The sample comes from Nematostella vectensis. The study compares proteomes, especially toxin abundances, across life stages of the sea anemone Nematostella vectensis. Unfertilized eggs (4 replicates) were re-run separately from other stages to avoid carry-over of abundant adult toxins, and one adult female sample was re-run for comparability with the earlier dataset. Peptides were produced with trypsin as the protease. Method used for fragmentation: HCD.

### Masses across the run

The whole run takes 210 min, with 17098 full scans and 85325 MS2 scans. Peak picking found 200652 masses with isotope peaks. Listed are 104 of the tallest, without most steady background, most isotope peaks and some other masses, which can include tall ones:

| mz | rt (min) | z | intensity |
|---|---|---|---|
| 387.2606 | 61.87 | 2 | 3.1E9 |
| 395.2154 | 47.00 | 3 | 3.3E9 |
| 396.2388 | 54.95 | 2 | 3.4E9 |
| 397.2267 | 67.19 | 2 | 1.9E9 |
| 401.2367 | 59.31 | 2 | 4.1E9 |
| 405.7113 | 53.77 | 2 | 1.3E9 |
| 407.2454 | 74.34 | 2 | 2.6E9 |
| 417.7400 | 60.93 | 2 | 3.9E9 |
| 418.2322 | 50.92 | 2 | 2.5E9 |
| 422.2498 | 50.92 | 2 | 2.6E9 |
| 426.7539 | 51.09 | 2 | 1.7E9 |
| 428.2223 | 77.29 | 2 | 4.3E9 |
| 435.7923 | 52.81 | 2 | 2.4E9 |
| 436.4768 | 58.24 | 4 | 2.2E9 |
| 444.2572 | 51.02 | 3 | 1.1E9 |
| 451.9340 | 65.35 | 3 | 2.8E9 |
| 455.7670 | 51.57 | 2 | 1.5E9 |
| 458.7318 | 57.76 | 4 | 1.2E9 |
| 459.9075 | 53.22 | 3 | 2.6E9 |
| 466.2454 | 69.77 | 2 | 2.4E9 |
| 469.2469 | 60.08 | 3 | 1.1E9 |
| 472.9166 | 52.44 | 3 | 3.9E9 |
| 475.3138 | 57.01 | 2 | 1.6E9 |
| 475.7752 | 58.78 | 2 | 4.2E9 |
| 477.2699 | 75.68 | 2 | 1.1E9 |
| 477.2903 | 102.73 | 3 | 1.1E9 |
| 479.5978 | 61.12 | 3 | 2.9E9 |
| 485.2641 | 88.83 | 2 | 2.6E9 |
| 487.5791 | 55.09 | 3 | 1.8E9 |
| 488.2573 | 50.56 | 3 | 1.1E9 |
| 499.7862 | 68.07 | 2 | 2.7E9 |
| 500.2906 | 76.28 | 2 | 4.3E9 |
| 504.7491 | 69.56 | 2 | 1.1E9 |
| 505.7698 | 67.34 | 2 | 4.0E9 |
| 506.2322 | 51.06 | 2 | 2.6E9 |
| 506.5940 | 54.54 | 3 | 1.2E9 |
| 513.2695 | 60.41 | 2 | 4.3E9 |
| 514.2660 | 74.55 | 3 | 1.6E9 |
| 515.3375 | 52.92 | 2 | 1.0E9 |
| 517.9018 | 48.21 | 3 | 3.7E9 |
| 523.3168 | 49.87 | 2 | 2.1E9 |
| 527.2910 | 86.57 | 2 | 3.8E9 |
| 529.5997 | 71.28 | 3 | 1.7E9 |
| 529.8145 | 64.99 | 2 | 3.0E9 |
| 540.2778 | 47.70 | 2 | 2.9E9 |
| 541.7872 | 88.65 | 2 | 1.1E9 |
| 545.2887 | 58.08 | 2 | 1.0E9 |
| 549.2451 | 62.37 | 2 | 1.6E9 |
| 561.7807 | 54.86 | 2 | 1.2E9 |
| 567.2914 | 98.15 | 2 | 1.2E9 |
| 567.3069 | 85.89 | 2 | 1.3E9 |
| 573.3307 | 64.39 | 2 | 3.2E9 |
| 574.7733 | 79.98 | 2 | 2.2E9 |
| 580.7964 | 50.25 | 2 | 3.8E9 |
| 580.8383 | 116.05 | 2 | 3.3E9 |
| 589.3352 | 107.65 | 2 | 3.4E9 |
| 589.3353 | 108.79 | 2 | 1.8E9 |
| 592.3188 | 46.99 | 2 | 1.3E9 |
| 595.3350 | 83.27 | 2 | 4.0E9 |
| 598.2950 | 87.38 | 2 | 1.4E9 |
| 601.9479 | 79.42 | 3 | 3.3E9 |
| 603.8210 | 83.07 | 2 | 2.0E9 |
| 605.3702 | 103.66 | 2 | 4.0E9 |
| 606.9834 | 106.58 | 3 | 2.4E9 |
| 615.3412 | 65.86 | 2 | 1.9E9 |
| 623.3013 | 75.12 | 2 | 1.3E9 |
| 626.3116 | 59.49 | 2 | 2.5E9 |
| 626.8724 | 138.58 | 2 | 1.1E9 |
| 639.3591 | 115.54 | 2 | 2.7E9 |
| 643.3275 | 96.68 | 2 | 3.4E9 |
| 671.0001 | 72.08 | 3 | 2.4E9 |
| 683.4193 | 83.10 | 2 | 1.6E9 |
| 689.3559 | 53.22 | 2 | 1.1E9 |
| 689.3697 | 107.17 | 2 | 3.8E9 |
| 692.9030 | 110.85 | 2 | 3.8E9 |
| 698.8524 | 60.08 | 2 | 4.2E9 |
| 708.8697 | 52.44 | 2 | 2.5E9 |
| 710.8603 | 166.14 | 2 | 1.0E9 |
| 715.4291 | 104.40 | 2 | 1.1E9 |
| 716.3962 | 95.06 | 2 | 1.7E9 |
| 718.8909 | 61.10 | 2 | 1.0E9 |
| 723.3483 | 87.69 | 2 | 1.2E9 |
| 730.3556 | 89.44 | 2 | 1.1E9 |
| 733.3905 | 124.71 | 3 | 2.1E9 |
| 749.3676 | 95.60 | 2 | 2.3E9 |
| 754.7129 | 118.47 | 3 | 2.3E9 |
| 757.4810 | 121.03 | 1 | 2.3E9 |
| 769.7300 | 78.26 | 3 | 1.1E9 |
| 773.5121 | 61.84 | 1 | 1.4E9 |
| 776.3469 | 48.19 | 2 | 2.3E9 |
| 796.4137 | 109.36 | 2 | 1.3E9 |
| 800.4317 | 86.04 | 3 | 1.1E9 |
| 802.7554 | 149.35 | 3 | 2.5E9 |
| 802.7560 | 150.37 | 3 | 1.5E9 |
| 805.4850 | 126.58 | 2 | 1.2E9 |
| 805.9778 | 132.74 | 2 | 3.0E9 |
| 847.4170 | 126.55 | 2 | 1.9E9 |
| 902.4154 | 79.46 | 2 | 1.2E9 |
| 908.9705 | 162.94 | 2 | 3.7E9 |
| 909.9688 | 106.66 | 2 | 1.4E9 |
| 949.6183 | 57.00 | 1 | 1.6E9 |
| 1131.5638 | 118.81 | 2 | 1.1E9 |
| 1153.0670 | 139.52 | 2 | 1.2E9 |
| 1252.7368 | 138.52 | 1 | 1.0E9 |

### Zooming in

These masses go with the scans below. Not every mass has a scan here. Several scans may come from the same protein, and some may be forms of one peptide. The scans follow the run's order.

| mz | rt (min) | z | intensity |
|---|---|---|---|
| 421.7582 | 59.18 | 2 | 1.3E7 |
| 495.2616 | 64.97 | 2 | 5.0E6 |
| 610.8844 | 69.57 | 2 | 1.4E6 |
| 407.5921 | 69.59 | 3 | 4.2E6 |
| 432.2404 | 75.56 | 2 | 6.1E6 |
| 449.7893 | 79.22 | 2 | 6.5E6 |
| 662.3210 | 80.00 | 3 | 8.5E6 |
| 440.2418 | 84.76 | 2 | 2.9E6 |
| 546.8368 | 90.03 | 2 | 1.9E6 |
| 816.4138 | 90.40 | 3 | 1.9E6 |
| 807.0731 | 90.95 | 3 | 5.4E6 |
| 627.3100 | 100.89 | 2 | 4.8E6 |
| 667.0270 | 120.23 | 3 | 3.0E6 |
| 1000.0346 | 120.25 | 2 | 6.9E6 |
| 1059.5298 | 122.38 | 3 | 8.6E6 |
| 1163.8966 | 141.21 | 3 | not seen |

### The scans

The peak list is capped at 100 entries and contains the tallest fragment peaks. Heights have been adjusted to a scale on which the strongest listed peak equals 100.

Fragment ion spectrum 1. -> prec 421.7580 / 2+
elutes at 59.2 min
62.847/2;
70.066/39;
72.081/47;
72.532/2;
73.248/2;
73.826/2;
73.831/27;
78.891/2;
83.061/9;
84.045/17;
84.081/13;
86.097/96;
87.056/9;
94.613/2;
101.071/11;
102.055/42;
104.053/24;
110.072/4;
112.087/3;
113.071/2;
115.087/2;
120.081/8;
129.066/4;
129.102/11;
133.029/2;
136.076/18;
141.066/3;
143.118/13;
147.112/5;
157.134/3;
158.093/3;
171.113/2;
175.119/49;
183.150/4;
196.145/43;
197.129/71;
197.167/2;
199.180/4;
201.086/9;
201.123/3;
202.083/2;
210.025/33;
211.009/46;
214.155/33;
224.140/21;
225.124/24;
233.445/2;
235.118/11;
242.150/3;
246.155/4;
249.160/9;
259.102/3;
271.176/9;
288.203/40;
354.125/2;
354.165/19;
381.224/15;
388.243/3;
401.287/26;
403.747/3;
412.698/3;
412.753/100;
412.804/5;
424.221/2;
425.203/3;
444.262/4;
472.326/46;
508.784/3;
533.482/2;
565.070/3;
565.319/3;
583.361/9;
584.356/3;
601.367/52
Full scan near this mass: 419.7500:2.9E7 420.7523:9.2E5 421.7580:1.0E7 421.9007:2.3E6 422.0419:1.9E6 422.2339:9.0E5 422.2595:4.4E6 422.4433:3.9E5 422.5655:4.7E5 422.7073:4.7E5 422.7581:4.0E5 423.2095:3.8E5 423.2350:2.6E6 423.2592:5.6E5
What it could be:
1) QLEAIIR (prob. 99%)
From: DNA replication licensing factor MCM5 (NEMVEDRAFT_v1g238608, A7RIT1)
Assigned peaks: Imm-E-H2O (84.045) | Imm-L/I (86.097) | a1 (101.071) | Imm-E (102.055) | Imm-R-NH3 (112.087) | y1-NH3 (158.093) | y1 (175.119) | int EA (201.086) | a2 (214.155) | b2-H2O (224.140) | b2-NH3 (225.124) | b2 (242.150) | y2-NH3 (271.176) | y2 (288.203) | b3-NH3 (354.165) | y3 (401.287) | precursor-H2O++ (412.753) | b4-H2O (424.221) | b4-NH3 (425.203) | y4 (472.326) | y5-H2O (583.361) | y5 (601.367)

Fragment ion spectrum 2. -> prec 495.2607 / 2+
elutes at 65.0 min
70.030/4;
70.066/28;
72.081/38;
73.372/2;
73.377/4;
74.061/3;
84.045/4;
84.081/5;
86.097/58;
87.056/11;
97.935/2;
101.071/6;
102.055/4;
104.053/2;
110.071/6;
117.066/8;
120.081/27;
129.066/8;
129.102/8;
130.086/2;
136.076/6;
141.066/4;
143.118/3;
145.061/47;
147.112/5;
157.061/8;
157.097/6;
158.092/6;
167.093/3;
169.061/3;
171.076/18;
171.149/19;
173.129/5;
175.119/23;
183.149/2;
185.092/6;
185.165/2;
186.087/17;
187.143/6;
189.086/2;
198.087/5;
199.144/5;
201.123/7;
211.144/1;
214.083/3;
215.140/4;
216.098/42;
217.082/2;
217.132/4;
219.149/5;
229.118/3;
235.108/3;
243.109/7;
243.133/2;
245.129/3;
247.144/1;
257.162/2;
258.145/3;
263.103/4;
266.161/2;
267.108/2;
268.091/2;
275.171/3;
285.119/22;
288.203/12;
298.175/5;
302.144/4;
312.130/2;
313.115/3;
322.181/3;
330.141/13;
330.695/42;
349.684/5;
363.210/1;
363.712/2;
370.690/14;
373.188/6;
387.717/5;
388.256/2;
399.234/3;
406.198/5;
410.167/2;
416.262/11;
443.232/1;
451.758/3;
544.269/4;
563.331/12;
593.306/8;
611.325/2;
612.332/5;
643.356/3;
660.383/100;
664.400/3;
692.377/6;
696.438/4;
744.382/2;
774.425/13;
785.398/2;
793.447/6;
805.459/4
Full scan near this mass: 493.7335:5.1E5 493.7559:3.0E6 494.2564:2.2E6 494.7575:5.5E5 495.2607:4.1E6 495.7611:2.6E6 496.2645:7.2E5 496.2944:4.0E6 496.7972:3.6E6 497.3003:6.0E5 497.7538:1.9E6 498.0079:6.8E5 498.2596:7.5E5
What it could be:
1) SGANPFQIR (prob. 99%)
From: DNA replication licensing factor MCM5 (NEMVEDRAFT_v1g238608, A7RIT1)
Assigned peaks: Imm-P (70.066) | Imm-Q-NH3 (84.045) | Imm-L/I (86.097) | Imm-N (87.056) | Imm-Q (101.071) | a2 (117.066) | Imm-F (120.081) | int GA (129.066) | b2 (145.061) | y1-NH3 (158.092) | y1 (175.119) | int AN (186.087) | b3-H2O (198.087) | b3 (216.098) | int PF-CO (217.132) | int GAN (243.109) | int PF (245.129) | y2 (288.203) | a4 (302.144) | b4-H2O (312.130) | b4-NH3 (313.115) | y5-NH3++ (322.181) | b4 (330.141) | y5++ (330.695) | int PFQ (373.188) | y6++ (387.717) | y3-NH3 (399.234) | b5-NH3 (410.167) | y3 (416.262) | y8-NH3++ (443.232) | y4 (563.331) | y5-NH3 (643.356) | y5 (660.383) | y6 (774.425)

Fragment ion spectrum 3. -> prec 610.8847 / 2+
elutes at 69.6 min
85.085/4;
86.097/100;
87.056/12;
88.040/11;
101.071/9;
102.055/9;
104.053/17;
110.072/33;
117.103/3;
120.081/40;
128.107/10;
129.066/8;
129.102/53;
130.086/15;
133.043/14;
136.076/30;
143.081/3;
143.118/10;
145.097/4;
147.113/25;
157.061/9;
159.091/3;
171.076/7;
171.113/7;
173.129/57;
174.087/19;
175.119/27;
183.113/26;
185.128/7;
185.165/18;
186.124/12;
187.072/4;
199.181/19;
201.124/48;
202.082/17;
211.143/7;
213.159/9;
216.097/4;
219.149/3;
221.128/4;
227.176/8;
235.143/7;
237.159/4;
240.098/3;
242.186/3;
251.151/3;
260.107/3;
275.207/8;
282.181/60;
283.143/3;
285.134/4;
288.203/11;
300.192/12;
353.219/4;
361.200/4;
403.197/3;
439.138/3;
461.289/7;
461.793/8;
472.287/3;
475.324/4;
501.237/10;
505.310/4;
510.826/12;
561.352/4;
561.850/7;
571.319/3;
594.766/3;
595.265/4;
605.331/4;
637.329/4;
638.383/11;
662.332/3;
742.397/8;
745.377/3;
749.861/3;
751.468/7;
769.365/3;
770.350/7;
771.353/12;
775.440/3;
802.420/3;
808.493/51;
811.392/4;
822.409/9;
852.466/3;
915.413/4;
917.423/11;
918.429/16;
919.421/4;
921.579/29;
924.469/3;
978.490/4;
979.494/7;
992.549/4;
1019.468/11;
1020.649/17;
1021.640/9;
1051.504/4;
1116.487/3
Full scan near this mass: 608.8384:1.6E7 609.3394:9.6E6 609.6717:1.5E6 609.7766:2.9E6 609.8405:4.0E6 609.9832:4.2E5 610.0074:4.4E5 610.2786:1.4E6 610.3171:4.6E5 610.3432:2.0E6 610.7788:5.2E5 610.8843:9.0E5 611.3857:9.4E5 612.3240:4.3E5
What it could be:
1) VTVIGIYSIKK (prob. 99%)
From: DNA replication licensing factor MCM5 (NEMVEDRAFT_v1g238608, A7RIT1)
Assigned peaks: Imm-L/I (86.097) | y1-H2O (129.102) | y1-NH3 (130.086) | Imm-Y (136.076) | int IG-CO (143.118) | y1 (147.113) | int IG (171.113) | a2 (173.129) | b2-H2O (183.113) | int VI-CO (185.165) | b2 (201.124) | int VI (213.159) | int IK (242.186) | y2 (275.207) | b3-H2O (282.181) | b3 (300.192) | y8++ (461.289) | y8++ M+1 (461.793) | y4 (475.324) | y9++ (510.826) | y10++ (561.352) | y5 (638.383) | y6 (751.468) | y7 (808.493) | y8 (921.579) | y9 (1020.649)

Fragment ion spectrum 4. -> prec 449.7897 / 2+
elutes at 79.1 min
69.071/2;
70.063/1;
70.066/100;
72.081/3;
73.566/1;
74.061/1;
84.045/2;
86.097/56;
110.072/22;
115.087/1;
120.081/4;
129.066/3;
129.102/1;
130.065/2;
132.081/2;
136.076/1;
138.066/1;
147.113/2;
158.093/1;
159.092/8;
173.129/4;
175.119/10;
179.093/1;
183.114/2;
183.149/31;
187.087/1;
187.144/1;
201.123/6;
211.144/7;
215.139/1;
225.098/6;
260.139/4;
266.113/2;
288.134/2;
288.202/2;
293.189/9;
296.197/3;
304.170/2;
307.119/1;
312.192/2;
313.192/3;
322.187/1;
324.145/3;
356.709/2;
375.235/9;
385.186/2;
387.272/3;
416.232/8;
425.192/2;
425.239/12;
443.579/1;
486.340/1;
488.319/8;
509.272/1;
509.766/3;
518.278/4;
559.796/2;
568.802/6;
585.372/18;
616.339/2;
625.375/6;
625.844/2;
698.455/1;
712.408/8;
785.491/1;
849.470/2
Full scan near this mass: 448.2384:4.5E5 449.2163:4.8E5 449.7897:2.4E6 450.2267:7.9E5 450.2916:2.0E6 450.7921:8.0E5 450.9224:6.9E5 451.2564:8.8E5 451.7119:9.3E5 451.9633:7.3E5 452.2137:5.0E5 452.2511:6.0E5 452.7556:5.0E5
What it could be:
1) ISIPITVR (prob. 99%)
From: DNA replication licensing factor MCM5 (NEMVEDRAFT_v1g238608, A7RIT1)
Assigned peaks: Imm-P (70.066) | Imm-V (72.081) | Imm-T (74.061) | Imm-L/I (86.097) | y1-NH3 (158.093) | a2 (173.129) | y1 (175.119) | b2-H2O (183.114) | int IP-CO (183.149) | int IT-CO (187.144) | b2 (201.123) | int IP (211.144) | int IT (215.139) | y5++ (293.189) | b3-H2O (296.197) | int PIT (312.192) | y3 (375.235) | y4 (488.319) | y5 (585.372) | y6 (698.455) | y7 (785.491)

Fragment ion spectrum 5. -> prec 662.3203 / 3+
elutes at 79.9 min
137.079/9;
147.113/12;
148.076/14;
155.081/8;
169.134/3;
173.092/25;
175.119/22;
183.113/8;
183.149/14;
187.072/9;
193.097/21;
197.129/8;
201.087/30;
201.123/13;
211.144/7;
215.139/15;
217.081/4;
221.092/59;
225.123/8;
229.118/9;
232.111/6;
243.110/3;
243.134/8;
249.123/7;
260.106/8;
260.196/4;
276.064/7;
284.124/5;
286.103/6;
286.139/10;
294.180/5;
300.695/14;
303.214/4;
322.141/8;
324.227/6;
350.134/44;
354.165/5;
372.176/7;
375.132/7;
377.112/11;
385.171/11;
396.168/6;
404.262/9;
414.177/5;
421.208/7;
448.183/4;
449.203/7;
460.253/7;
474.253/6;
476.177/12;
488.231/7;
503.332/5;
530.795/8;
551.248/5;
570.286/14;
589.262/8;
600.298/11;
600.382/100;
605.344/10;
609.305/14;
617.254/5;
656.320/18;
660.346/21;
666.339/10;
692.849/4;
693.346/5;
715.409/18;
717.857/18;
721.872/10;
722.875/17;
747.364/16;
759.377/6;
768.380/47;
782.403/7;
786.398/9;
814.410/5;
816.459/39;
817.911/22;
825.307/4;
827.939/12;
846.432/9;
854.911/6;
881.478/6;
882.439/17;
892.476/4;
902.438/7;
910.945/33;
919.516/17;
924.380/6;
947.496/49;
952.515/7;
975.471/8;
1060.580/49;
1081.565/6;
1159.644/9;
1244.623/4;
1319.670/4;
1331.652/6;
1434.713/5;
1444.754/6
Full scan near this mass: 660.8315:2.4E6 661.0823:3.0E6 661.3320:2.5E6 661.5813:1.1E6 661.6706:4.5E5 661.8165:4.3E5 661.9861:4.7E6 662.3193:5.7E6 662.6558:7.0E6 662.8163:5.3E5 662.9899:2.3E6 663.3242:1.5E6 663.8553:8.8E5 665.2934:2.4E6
What it could be:
1) YGEVTDC[Carbamidomethyl]VLMTDPVTKR via the M+1 peak (prob. 90%)
From: RRM domain-containing protein (NEMVEDRAFT_v1g129799, A7SSE1)
Assigned peaks: int PV-CO (169.134) | y1 (175.119) | int VT-H2O (183.113) | int GE (187.072) | a2 (193.097) | int PV (197.129) | int VT (201.123) | int TD (217.081) | b2 (221.092) | int EV (229.118) | int C[Carbamidomethyl]V-CO (232.111) | int C[Carbamidomethyl]V (260.106) | int DC[Carbamidomethyl] (276.064) | int GEV (286.139) | y5++ (300.695) | y2 (303.214) | a3 (322.141) | b3 (350.134) | int DC[Carbamidomethyl]V (375.132) | int TDC[Carbamidomethyl] (377.112) | y3 (404.262) | a4 (421.208) | b4 (449.203) | y8++ (474.253) | int VTDC[Carbamidomethyl] (476.177) | y4 (503.332) | y9++ (530.795) | y5 (600.382) | precursor-NH3+++ (656.320) | y11++ (660.346) | y6 (715.409) | y12++ (717.857) | y13-H2O++ (759.377) | y13++ (768.380) | y7 (816.459) | y14++ (817.911) | b7 (825.307) | y15++ (882.439) | y16-NH3++ (902.438) | y16++ (910.945) | b8 (924.380) | y8 (947.496) | y9 (1060.580) | y10 (1159.644) | y11 (1319.670) | y12 (1434.713)

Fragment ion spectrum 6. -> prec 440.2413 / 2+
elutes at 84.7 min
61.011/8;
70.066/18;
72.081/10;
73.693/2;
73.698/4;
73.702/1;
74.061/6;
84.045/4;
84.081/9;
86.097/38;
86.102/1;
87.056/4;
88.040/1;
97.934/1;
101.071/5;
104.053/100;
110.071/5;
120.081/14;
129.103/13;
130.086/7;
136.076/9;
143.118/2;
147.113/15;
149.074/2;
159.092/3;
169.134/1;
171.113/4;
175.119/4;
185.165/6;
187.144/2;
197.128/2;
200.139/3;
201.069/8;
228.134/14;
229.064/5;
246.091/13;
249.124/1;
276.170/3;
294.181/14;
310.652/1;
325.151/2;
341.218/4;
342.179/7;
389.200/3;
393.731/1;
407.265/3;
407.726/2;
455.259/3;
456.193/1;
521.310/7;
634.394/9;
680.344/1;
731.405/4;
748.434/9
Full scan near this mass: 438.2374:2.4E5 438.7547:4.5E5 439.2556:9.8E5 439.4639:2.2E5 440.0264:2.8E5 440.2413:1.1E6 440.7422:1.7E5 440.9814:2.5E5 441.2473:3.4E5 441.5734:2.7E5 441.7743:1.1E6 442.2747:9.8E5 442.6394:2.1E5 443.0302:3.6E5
What it could be:
1) MNLNIFK (prob. 99%)
From: Large ribosomal subunit protein eL24 (NEMVEDRAFT_v1g221272, A7T293)
Assigned peaks: Imm-K-NH3 (84.081) | Imm-L/I (86.097) | Imm-N (87.056) | Imm-M (104.053) | Imm-F (120.081) | y1-H2O (129.103) | y1-NH3 (130.086) | y1 (147.113) | int NL-CO (200.139) | int NL (228.134) | b2-NH3 (229.064) | b2 (246.091) | y2-H2O (276.170) | y2 (294.181) | int LNI (341.218) | int NLN (342.179) | y3 (407.265) | int NLNI (455.259) | b4-NH3 (456.193) | y4 (521.310) | y5 (634.394) | y6-NH3 (731.405) | y6 (748.434)

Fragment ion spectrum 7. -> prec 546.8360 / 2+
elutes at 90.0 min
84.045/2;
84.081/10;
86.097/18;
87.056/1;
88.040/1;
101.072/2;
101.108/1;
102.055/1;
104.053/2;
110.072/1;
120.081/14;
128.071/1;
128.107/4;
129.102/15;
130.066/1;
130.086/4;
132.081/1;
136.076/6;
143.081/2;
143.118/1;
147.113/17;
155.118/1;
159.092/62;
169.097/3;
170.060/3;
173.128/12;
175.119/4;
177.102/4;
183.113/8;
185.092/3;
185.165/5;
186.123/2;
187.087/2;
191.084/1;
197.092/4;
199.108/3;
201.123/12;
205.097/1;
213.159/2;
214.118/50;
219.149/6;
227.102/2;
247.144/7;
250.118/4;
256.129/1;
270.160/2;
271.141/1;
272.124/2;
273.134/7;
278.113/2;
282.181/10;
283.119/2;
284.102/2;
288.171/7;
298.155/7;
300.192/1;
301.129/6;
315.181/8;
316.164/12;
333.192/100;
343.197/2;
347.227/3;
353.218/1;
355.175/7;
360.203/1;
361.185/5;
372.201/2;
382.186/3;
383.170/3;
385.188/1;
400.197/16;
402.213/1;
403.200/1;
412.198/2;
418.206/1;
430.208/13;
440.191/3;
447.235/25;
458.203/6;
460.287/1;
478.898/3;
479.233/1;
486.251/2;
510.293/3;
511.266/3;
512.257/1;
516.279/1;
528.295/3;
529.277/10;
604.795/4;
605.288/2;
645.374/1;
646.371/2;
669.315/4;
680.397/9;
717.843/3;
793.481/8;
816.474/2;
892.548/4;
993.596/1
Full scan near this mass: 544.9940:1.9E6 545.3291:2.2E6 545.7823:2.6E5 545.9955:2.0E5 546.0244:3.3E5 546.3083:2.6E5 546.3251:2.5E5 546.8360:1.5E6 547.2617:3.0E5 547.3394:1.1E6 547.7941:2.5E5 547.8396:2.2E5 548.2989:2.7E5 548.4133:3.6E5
Relative to scan 3, the neutral mass is about 128.10 Da lighter. The peaks in common include that scan's b2, b3 and y1. Shifted by that mass: scan 3's y4 to 347.227 (y3 here), y5 to 510.293 (y4 here), y7 to 680.397 (y6 here), y8 to 793.481 (y7 here), y9 to 892.548 (y8 here).
What it could be:
1) VTVIGIYSIK (prob. 99%)
From: DNA replication licensing factor MCM5 (NEMVEDRAFT_v1g238608, A7RIT1)
Assigned peaks: Imm-K-NH3 (84.081) | Imm-L/I (86.097) | Imm-K (101.108) | y1-H2O (129.102) | y1-NH3 (130.086) | Imm-Y (136.076) | y1 (147.113) | a2 (173.128) | b2-H2O (183.113) | b2 (201.123) | b3-H2O (282.181) | b3 (300.192) | y3 (347.227) | y4 (510.293) | y6 (680.397) | y7 (793.481) | y8 (892.548) | y9 (993.596)

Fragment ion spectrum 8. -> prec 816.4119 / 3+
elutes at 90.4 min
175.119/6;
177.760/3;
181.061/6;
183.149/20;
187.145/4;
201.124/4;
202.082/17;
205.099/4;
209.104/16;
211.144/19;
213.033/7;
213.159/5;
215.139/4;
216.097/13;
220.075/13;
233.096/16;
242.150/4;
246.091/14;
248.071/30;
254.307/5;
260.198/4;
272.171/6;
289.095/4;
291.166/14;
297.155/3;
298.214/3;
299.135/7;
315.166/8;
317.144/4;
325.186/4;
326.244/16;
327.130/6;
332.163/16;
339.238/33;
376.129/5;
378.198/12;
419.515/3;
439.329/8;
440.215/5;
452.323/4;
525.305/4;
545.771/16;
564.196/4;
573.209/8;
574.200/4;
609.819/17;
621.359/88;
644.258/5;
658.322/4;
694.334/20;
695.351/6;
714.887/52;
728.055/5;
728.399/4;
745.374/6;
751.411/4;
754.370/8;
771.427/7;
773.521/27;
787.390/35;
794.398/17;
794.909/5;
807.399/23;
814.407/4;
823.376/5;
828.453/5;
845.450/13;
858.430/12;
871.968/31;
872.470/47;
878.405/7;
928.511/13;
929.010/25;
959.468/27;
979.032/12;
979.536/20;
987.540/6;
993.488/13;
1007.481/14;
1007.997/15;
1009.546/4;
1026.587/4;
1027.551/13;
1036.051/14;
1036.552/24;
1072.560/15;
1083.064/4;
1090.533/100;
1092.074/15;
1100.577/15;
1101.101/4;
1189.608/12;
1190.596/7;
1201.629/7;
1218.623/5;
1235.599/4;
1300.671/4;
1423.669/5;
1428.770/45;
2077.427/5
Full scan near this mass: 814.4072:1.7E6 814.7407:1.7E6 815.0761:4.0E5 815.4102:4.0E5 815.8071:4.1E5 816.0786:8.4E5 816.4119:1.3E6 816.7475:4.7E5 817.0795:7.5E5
What it could be:
1) SC[Carbamidomethyl]QNTIS[Formyl]SIPLKPGLEGYAMPR (prob. 45%)
2) SC[Carbamidomethyl]QNTISS[Formyl]IPLKPGLEGYAMPR (prob. 45%)
From: DNA replication licensing factor MCM5 (NEMVEDRAFT_v1g238608, A7RIT1)
Assigned peaks (first sequence): y1 (175.119) | a2 (220.075) | b2 (248.071) | y2 (272.171) | int PLK (339.238) | b3 (376.129) | int IPLK (452.323) | y10++ (545.771) | b5-H2O (573.209) | b5-NH3 (574.200) | y11++ (609.819) | y6 (694.334) | y13++ (714.887) | y14++ (771.427) | y7 (823.376) | y16++ (872.470) | y17++ (929.010) | y18++ (979.536) | y9 (993.488) | y19-H2O++ (1027.551) | y19++ (1036.552) | y10 (1090.533) | y20-NH3++ (1092.074) | y20++ (1100.577) | y11 (1218.623) | y13 (1428.770)

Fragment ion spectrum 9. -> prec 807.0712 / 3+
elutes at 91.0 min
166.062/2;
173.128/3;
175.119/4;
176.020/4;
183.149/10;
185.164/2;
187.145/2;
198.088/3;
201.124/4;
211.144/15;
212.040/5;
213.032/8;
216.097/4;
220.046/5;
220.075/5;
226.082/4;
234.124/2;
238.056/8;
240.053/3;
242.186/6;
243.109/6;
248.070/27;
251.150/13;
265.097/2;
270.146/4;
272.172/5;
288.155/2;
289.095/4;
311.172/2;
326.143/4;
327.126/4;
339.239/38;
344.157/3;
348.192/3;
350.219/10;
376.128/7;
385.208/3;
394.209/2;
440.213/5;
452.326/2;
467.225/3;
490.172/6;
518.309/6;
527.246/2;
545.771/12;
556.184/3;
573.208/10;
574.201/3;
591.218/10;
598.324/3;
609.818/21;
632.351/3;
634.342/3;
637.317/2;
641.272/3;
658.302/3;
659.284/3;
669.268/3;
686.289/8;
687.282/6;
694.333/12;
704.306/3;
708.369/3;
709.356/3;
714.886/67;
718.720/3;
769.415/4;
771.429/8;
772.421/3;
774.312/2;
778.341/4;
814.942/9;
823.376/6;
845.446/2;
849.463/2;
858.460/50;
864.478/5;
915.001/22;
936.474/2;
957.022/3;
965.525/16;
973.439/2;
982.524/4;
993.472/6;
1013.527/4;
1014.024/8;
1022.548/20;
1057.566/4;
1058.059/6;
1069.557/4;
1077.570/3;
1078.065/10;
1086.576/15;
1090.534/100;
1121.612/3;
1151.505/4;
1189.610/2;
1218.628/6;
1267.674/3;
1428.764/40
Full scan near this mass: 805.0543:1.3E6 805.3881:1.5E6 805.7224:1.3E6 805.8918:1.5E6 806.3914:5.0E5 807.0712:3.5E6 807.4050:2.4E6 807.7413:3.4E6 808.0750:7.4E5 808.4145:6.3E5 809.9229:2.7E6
What it could be:
1) SC[Carbamidomethyl]QNTISSIPLKPGLEGYAMPR (prob. 90%)
From: DNA replication licensing factor MCM5 (NEMVEDRAFT_v1g238608, A7RIT1)
Assigned peaks: int IS-CO (173.128) | y1 (175.119) | int IP-CO (183.149) | int NT-H2O (198.088) | int IS (201.124) | int IP (211.144) | int NT (216.097) | a2 (220.075) | int LK (242.186) | int QN (243.109) | b2 (248.070) | int ISS-H2O (270.146) | y2 (272.172) | int ISS (288.155) | int C[Carbamidomethyl]Q (289.095) | int QNT-H2O (326.143) | int PLK (339.239) | int QNT (344.157) | b3 (376.128) | int SSIP (385.208) | int IPLK (452.326) | b4 (490.172) | y10++ (545.771) | b5-H2O (573.208) | b5 (591.218) | y11++ (609.818) | y5 (637.317) | b6-H2O (686.289) | b6-NH3 (687.282) | y6 (694.333) | b6 (704.306) | y13++ (714.886) | y14++ (771.429) | b7-NH3 (774.312) | y15++ (814.942) | y7 (823.376) | y16++ (858.460) | y17++ (915.001) | y18-NH3++ (957.022) | y18++ (965.525) | b9-H2O (973.439) | y9 (993.472) | y19++ (1022.548) | y20-H2O++ (1077.570) | y20-NH3++ (1078.065) | y20++ (1086.576) | y10 (1090.534) | y11 (1218.628) | y13 (1428.764)

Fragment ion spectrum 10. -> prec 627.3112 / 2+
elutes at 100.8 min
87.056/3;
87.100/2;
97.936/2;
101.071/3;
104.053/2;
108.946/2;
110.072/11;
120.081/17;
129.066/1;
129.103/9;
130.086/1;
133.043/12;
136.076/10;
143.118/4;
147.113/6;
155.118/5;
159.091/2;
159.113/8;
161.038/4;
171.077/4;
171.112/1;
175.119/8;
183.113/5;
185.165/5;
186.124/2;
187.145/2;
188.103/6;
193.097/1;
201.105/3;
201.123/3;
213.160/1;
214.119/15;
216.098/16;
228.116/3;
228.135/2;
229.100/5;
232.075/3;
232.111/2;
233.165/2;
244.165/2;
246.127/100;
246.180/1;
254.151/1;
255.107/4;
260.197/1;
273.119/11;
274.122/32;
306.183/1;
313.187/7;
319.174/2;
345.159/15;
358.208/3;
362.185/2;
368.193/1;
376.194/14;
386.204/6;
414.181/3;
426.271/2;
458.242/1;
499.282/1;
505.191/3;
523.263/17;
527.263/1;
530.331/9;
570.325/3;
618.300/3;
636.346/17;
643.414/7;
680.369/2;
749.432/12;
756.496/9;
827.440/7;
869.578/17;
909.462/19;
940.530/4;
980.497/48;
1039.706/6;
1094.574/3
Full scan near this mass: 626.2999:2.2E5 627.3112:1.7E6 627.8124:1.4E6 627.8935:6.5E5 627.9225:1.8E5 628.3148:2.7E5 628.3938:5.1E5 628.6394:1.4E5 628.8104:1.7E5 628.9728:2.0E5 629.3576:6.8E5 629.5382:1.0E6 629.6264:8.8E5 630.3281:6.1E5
What it could be:
1) C[Carbamidomethyl]IAC[Carbamidomethyl]LLFGGSR (prob. 99%)
From: DNA replication licensing factor MCM5 (NEMVEDRAFT_v1g238608, A7RIT1)
Assigned peaks: Imm-F (120.081) | a1 (133.043) | y1 (175.119) | int AC[Carbamidomethyl] (232.075) | a2 (246.127) | b2 (274.122) | y3 (319.174) | b3 (345.159) | y4 (376.194) | int IAC[Carbamidomethyl]L (458.242) | b4 (505.191) | y5 (523.263) | precursor-H2O++ (618.300) | y6 (636.346) | y7 (749.432) | y8 (909.462) | y9 (980.497)
Likely interfering peptide: NTGIIILGGGLVK, charge 2, m/z 627.89; its peaks: y1 (147.113) | b2 (216.098) | y2 (246.180) | b3 (273.119) | b4 (386.204) | y6 (530.331) | y7 (643.414) | y8 (756.496) | y9 (869.578)

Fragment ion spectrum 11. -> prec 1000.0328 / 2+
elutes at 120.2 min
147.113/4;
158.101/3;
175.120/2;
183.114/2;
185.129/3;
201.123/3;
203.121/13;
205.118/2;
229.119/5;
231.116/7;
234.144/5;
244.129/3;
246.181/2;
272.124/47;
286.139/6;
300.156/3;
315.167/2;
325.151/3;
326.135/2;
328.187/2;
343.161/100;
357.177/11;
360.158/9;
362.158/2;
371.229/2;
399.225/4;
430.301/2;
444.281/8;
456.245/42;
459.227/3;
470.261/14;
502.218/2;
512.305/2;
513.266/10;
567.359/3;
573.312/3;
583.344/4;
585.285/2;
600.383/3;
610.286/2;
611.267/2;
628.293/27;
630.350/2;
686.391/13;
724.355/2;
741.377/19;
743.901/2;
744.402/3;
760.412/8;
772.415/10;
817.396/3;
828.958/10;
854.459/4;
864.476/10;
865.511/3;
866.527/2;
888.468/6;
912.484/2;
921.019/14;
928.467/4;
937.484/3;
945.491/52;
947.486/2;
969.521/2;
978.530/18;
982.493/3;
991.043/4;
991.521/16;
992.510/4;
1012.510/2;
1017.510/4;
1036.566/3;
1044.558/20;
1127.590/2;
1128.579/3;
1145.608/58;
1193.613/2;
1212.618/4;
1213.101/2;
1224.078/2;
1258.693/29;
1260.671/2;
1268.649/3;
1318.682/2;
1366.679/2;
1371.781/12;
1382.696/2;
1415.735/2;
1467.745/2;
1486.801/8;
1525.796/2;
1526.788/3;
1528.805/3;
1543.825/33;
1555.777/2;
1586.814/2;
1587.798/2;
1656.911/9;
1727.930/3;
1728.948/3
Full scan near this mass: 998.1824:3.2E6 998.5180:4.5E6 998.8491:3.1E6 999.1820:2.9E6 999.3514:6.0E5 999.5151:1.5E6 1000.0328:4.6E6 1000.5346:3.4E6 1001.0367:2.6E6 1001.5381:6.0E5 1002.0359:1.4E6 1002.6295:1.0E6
What it could be:
1) [Carbamyl]-DIALGDLITVGQC[Carbamidomethyl]RPLSK (prob. 85%)
2) other (prob. 15%)
From: Small ribosomal subunit protein uS17 (NEMVEDRAFT_v1g239074, A7RL80)
Assigned peaks: y1 (147.113) | int TV-H2O (183.114) | int IA (185.129) | int TV (201.123) | int DL (229.119) | y2 (234.144) | a2 (244.129) | b2 (272.124) | int LGD (286.139) | a3 (315.167) | b3-H2O (325.151) | b3 (343.161) | int ALGD (357.177) | int ITVG (371.229) | int LGDL (399.225) | y4 (444.281) | b4 (456.245) | int GQC[Carbamidomethyl]R (502.218) | b5 (513.266) | y10++ (573.312) | y5 (600.383) | b6-H2O (610.286) | b6 (628.293) | y12++ (686.391) | b7 (741.377) | y13++ (743.901) | y13++ M+1 (744.402) | y6 (760.412) | y14++ (772.415) | y15++ (828.958) | b8 (854.459) | y16++ (864.476) | y7 (888.468) | y17++ (921.019) | y8-NH3 (928.467) | y8 (945.491) | precursor-NH3++ (991.521) | b10-H2O (1036.566) | y9 (1044.558) | y10-H2O (1127.590) | y10-NH3 (1128.579) | y10 (1145.608) | y11 (1258.693) | y12 (1371.781) | y13 (1486.801) | y14-NH3 (1526.788) | y14 (1543.825) | b14 (1555.777) | y15 (1656.911) | y16 (1727.930) | y16 M+1 (1728.948)

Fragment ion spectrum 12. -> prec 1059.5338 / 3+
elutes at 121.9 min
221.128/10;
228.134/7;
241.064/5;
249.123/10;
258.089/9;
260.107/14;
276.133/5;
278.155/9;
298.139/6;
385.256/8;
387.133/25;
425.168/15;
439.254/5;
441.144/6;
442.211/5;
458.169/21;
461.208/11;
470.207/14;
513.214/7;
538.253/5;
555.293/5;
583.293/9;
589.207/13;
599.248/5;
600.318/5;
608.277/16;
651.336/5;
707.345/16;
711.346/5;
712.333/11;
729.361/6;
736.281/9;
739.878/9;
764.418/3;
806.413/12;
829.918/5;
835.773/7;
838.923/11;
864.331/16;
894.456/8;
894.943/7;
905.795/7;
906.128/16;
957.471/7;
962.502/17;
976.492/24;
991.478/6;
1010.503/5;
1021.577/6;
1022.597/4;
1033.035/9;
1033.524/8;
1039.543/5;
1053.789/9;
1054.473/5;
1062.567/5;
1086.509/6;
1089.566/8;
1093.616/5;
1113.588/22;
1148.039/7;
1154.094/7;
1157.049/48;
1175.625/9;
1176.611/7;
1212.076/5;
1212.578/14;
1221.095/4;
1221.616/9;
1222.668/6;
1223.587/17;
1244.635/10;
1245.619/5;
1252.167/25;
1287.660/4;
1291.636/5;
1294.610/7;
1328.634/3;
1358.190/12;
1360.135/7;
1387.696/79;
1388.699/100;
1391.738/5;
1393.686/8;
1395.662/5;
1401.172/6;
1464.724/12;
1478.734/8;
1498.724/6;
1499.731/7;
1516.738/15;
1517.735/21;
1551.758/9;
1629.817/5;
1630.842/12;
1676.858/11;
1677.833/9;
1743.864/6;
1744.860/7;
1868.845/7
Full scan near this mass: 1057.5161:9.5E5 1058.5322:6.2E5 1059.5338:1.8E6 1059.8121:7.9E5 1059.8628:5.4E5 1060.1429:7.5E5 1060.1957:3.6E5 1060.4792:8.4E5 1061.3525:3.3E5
What it could be:
1) FTPDPDPVELLFQPTPHMPTQTATEPIR via the M+1 peak (prob. 90%)
From: Uncharacterized protein (NEMVEDRAFT_v1g222210, A7T4H0)
Assigned peaks: a2 (221.128) | b2 (249.123) | y3 (385.256) | int PDPD (425.168) | int PVEL (439.254) | b4 (461.208) | int PDPVE (538.253) | int PDPVEL (651.336) | y13++ (739.878) | y15-H2O++ (829.918) | y15++ (838.923) | y16-NH3++ (894.456) | b17-H2O++ (957.471) | y17++ (976.492) | y18++ (1033.035) | y19++ (1089.566) | y10 (1113.588) | y20++ (1154.094) | y11 (1244.635) | b22++ (1245.619) | y22++ (1252.167) | y24++ (1358.190) | y13 (1478.734) | b13 (1499.731) | y15 (1676.858)

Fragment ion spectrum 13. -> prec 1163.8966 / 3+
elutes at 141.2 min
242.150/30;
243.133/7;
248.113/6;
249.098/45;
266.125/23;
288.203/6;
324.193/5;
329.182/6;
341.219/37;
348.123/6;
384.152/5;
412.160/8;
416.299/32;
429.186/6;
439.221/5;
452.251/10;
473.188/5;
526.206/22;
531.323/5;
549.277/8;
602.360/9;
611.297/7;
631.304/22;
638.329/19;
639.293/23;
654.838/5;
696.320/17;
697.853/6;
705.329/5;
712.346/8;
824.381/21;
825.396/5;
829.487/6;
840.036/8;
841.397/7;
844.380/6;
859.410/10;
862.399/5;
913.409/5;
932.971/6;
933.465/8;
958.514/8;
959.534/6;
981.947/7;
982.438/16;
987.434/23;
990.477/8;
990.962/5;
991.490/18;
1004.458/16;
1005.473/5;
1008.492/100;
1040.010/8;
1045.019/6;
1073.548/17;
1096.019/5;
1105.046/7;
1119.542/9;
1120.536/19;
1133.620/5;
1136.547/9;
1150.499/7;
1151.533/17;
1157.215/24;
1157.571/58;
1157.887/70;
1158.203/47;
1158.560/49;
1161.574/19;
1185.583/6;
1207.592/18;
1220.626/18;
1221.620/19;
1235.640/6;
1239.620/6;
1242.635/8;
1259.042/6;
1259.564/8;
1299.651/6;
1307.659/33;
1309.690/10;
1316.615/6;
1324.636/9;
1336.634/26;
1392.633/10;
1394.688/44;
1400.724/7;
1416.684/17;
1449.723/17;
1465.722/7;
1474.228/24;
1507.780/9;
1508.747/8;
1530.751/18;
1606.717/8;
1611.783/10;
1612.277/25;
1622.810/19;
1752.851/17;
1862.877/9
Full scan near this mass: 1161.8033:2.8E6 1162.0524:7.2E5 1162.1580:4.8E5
What it could be:
1) QHYNLGQYYLEVDLEDLSSFDENLADKLR via the M+2 peak (prob. 99%)
From: DNA replication licensing factor MCM5 (NEMVEDRAFT_v1g238608, A7RIT1)
Assigned peaks: int LE (243.133) | b2-H2O (248.113) | b2-NH3 (249.098) | b2 (266.125) | y2 (288.203) | b3-NH3 (412.160) | y3 (416.299) | b3 (429.186) | int DLED (473.188) | b4-NH3 (526.206) | y4 (531.323) | y5 (602.360) | b5-NH3 (639.293) | b6-NH3 (696.320) | y12++ (697.853) | b11++ (705.329) | b7-NH3 (824.381) | y7 (829.487) | b7 (841.397) | y16++ (932.971) | y16++ M+1 (933.465) | y8 (958.514) | b16-H2O++ (981.947) | b16-NH3++ (982.438) | b8-NH3 (987.434) | y17++ (990.477) | b16++ (990.962) | b8 (1004.458) | y18++ (1040.010) | y9 (1073.548) | y19-NH3++ (1096.019) | y28+++ (1120.536) | b9-NH3 (1150.499) | precursor-H2O+++ (1157.215) | precursor-NH3+++ (1157.571) | y10 (1220.626) | y10 M+1 (1221.620) | y21++ (1242.635) | y11 (1307.659) | b11-NH3 (1392.633) | y12 (1394.688) | y24++ (1416.684) | y13 (1507.780) | b13-NH3 (1606.717) | y27++ (1611.783) | y27++ M+1 (1612.277) | y14 (1622.810)

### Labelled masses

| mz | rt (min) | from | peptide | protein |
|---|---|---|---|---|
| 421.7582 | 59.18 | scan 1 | QLEAIIR | DNA replication licensing factor MCM5 (A7RIT1) |
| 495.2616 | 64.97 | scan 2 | SGANPFQIR | DNA replication licensing factor MCM5 (A7RIT1) |
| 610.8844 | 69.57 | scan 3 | VTVIGIYSIKK | DNA replication licensing factor MCM5 (A7RIT1) |
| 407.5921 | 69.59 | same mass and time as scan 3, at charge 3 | VTVIGIYSIKK | DNA replication licensing factor MCM5 (A7RIT1) |
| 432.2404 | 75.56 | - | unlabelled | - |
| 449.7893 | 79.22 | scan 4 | ISIPITVR | DNA replication licensing factor MCM5 (A7RIT1) |
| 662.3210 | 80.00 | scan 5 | YGEVTDC[Carbamidomethyl]VLMTDPVTKR via the M+1 peak | RRM domain-containing protein (A7SSE1) |
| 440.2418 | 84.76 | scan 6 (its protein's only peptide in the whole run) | MNLNIFK | Large ribosomal subunit protein eL24 (A7T293) (rests on one peptide) |
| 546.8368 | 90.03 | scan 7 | VTVIGIYSIK | DNA replication licensing factor MCM5 (A7RIT1) |
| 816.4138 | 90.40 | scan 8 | SC[Carbamidomethyl]QNTIS[Formyl]SIPLKPGLEGYAMPR (site uncertain) | DNA replication licensing factor MCM5 (A7RIT1) |
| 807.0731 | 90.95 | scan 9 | SC[Carbamidomethyl]QNTISSIPLKPGLEGYAMPR | DNA replication licensing factor MCM5 (A7RIT1) |
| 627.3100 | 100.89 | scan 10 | C[Carbamidomethyl]IAC[Carbamidomethyl]LLFGGSR | DNA replication licensing factor MCM5 (A7RIT1) |
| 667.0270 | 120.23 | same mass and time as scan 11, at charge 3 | [Carbamyl]-DIALGDLITVGQC[Carbamidomethyl]RPLSK | Small ribosomal subunit protein uS17 (A7RL80) |
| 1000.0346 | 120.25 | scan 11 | [Carbamyl]-DIALGDLITVGQC[Carbamidomethyl]RPLSK | Small ribosomal subunit protein uS17 (A7RL80) |
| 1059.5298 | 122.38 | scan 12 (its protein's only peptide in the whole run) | FTPDPDPVELLFQPTPHMPTQTATEPIR via the M+1 peak | Uncharacterized protein (A7T4H0) (rests on one peptide) |
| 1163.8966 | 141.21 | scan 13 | QHYNLGQYYLEVDLEDLSSFDENLADKLR via the M+2 peak | DNA replication licensing factor MCM5 (A7RIT1) |

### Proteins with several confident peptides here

- Scans 1, 2, 3, 4, 7, 8, 9, 10 and 13: 8 peptides of DNA replication licensing factor MCM5 (NEMVEDRAFT_v1g238608, A7RIT1). These scans cover residues 57-85, 126-134, 170-191, 259-269, 348-358 and 600-614 of its 730 residues.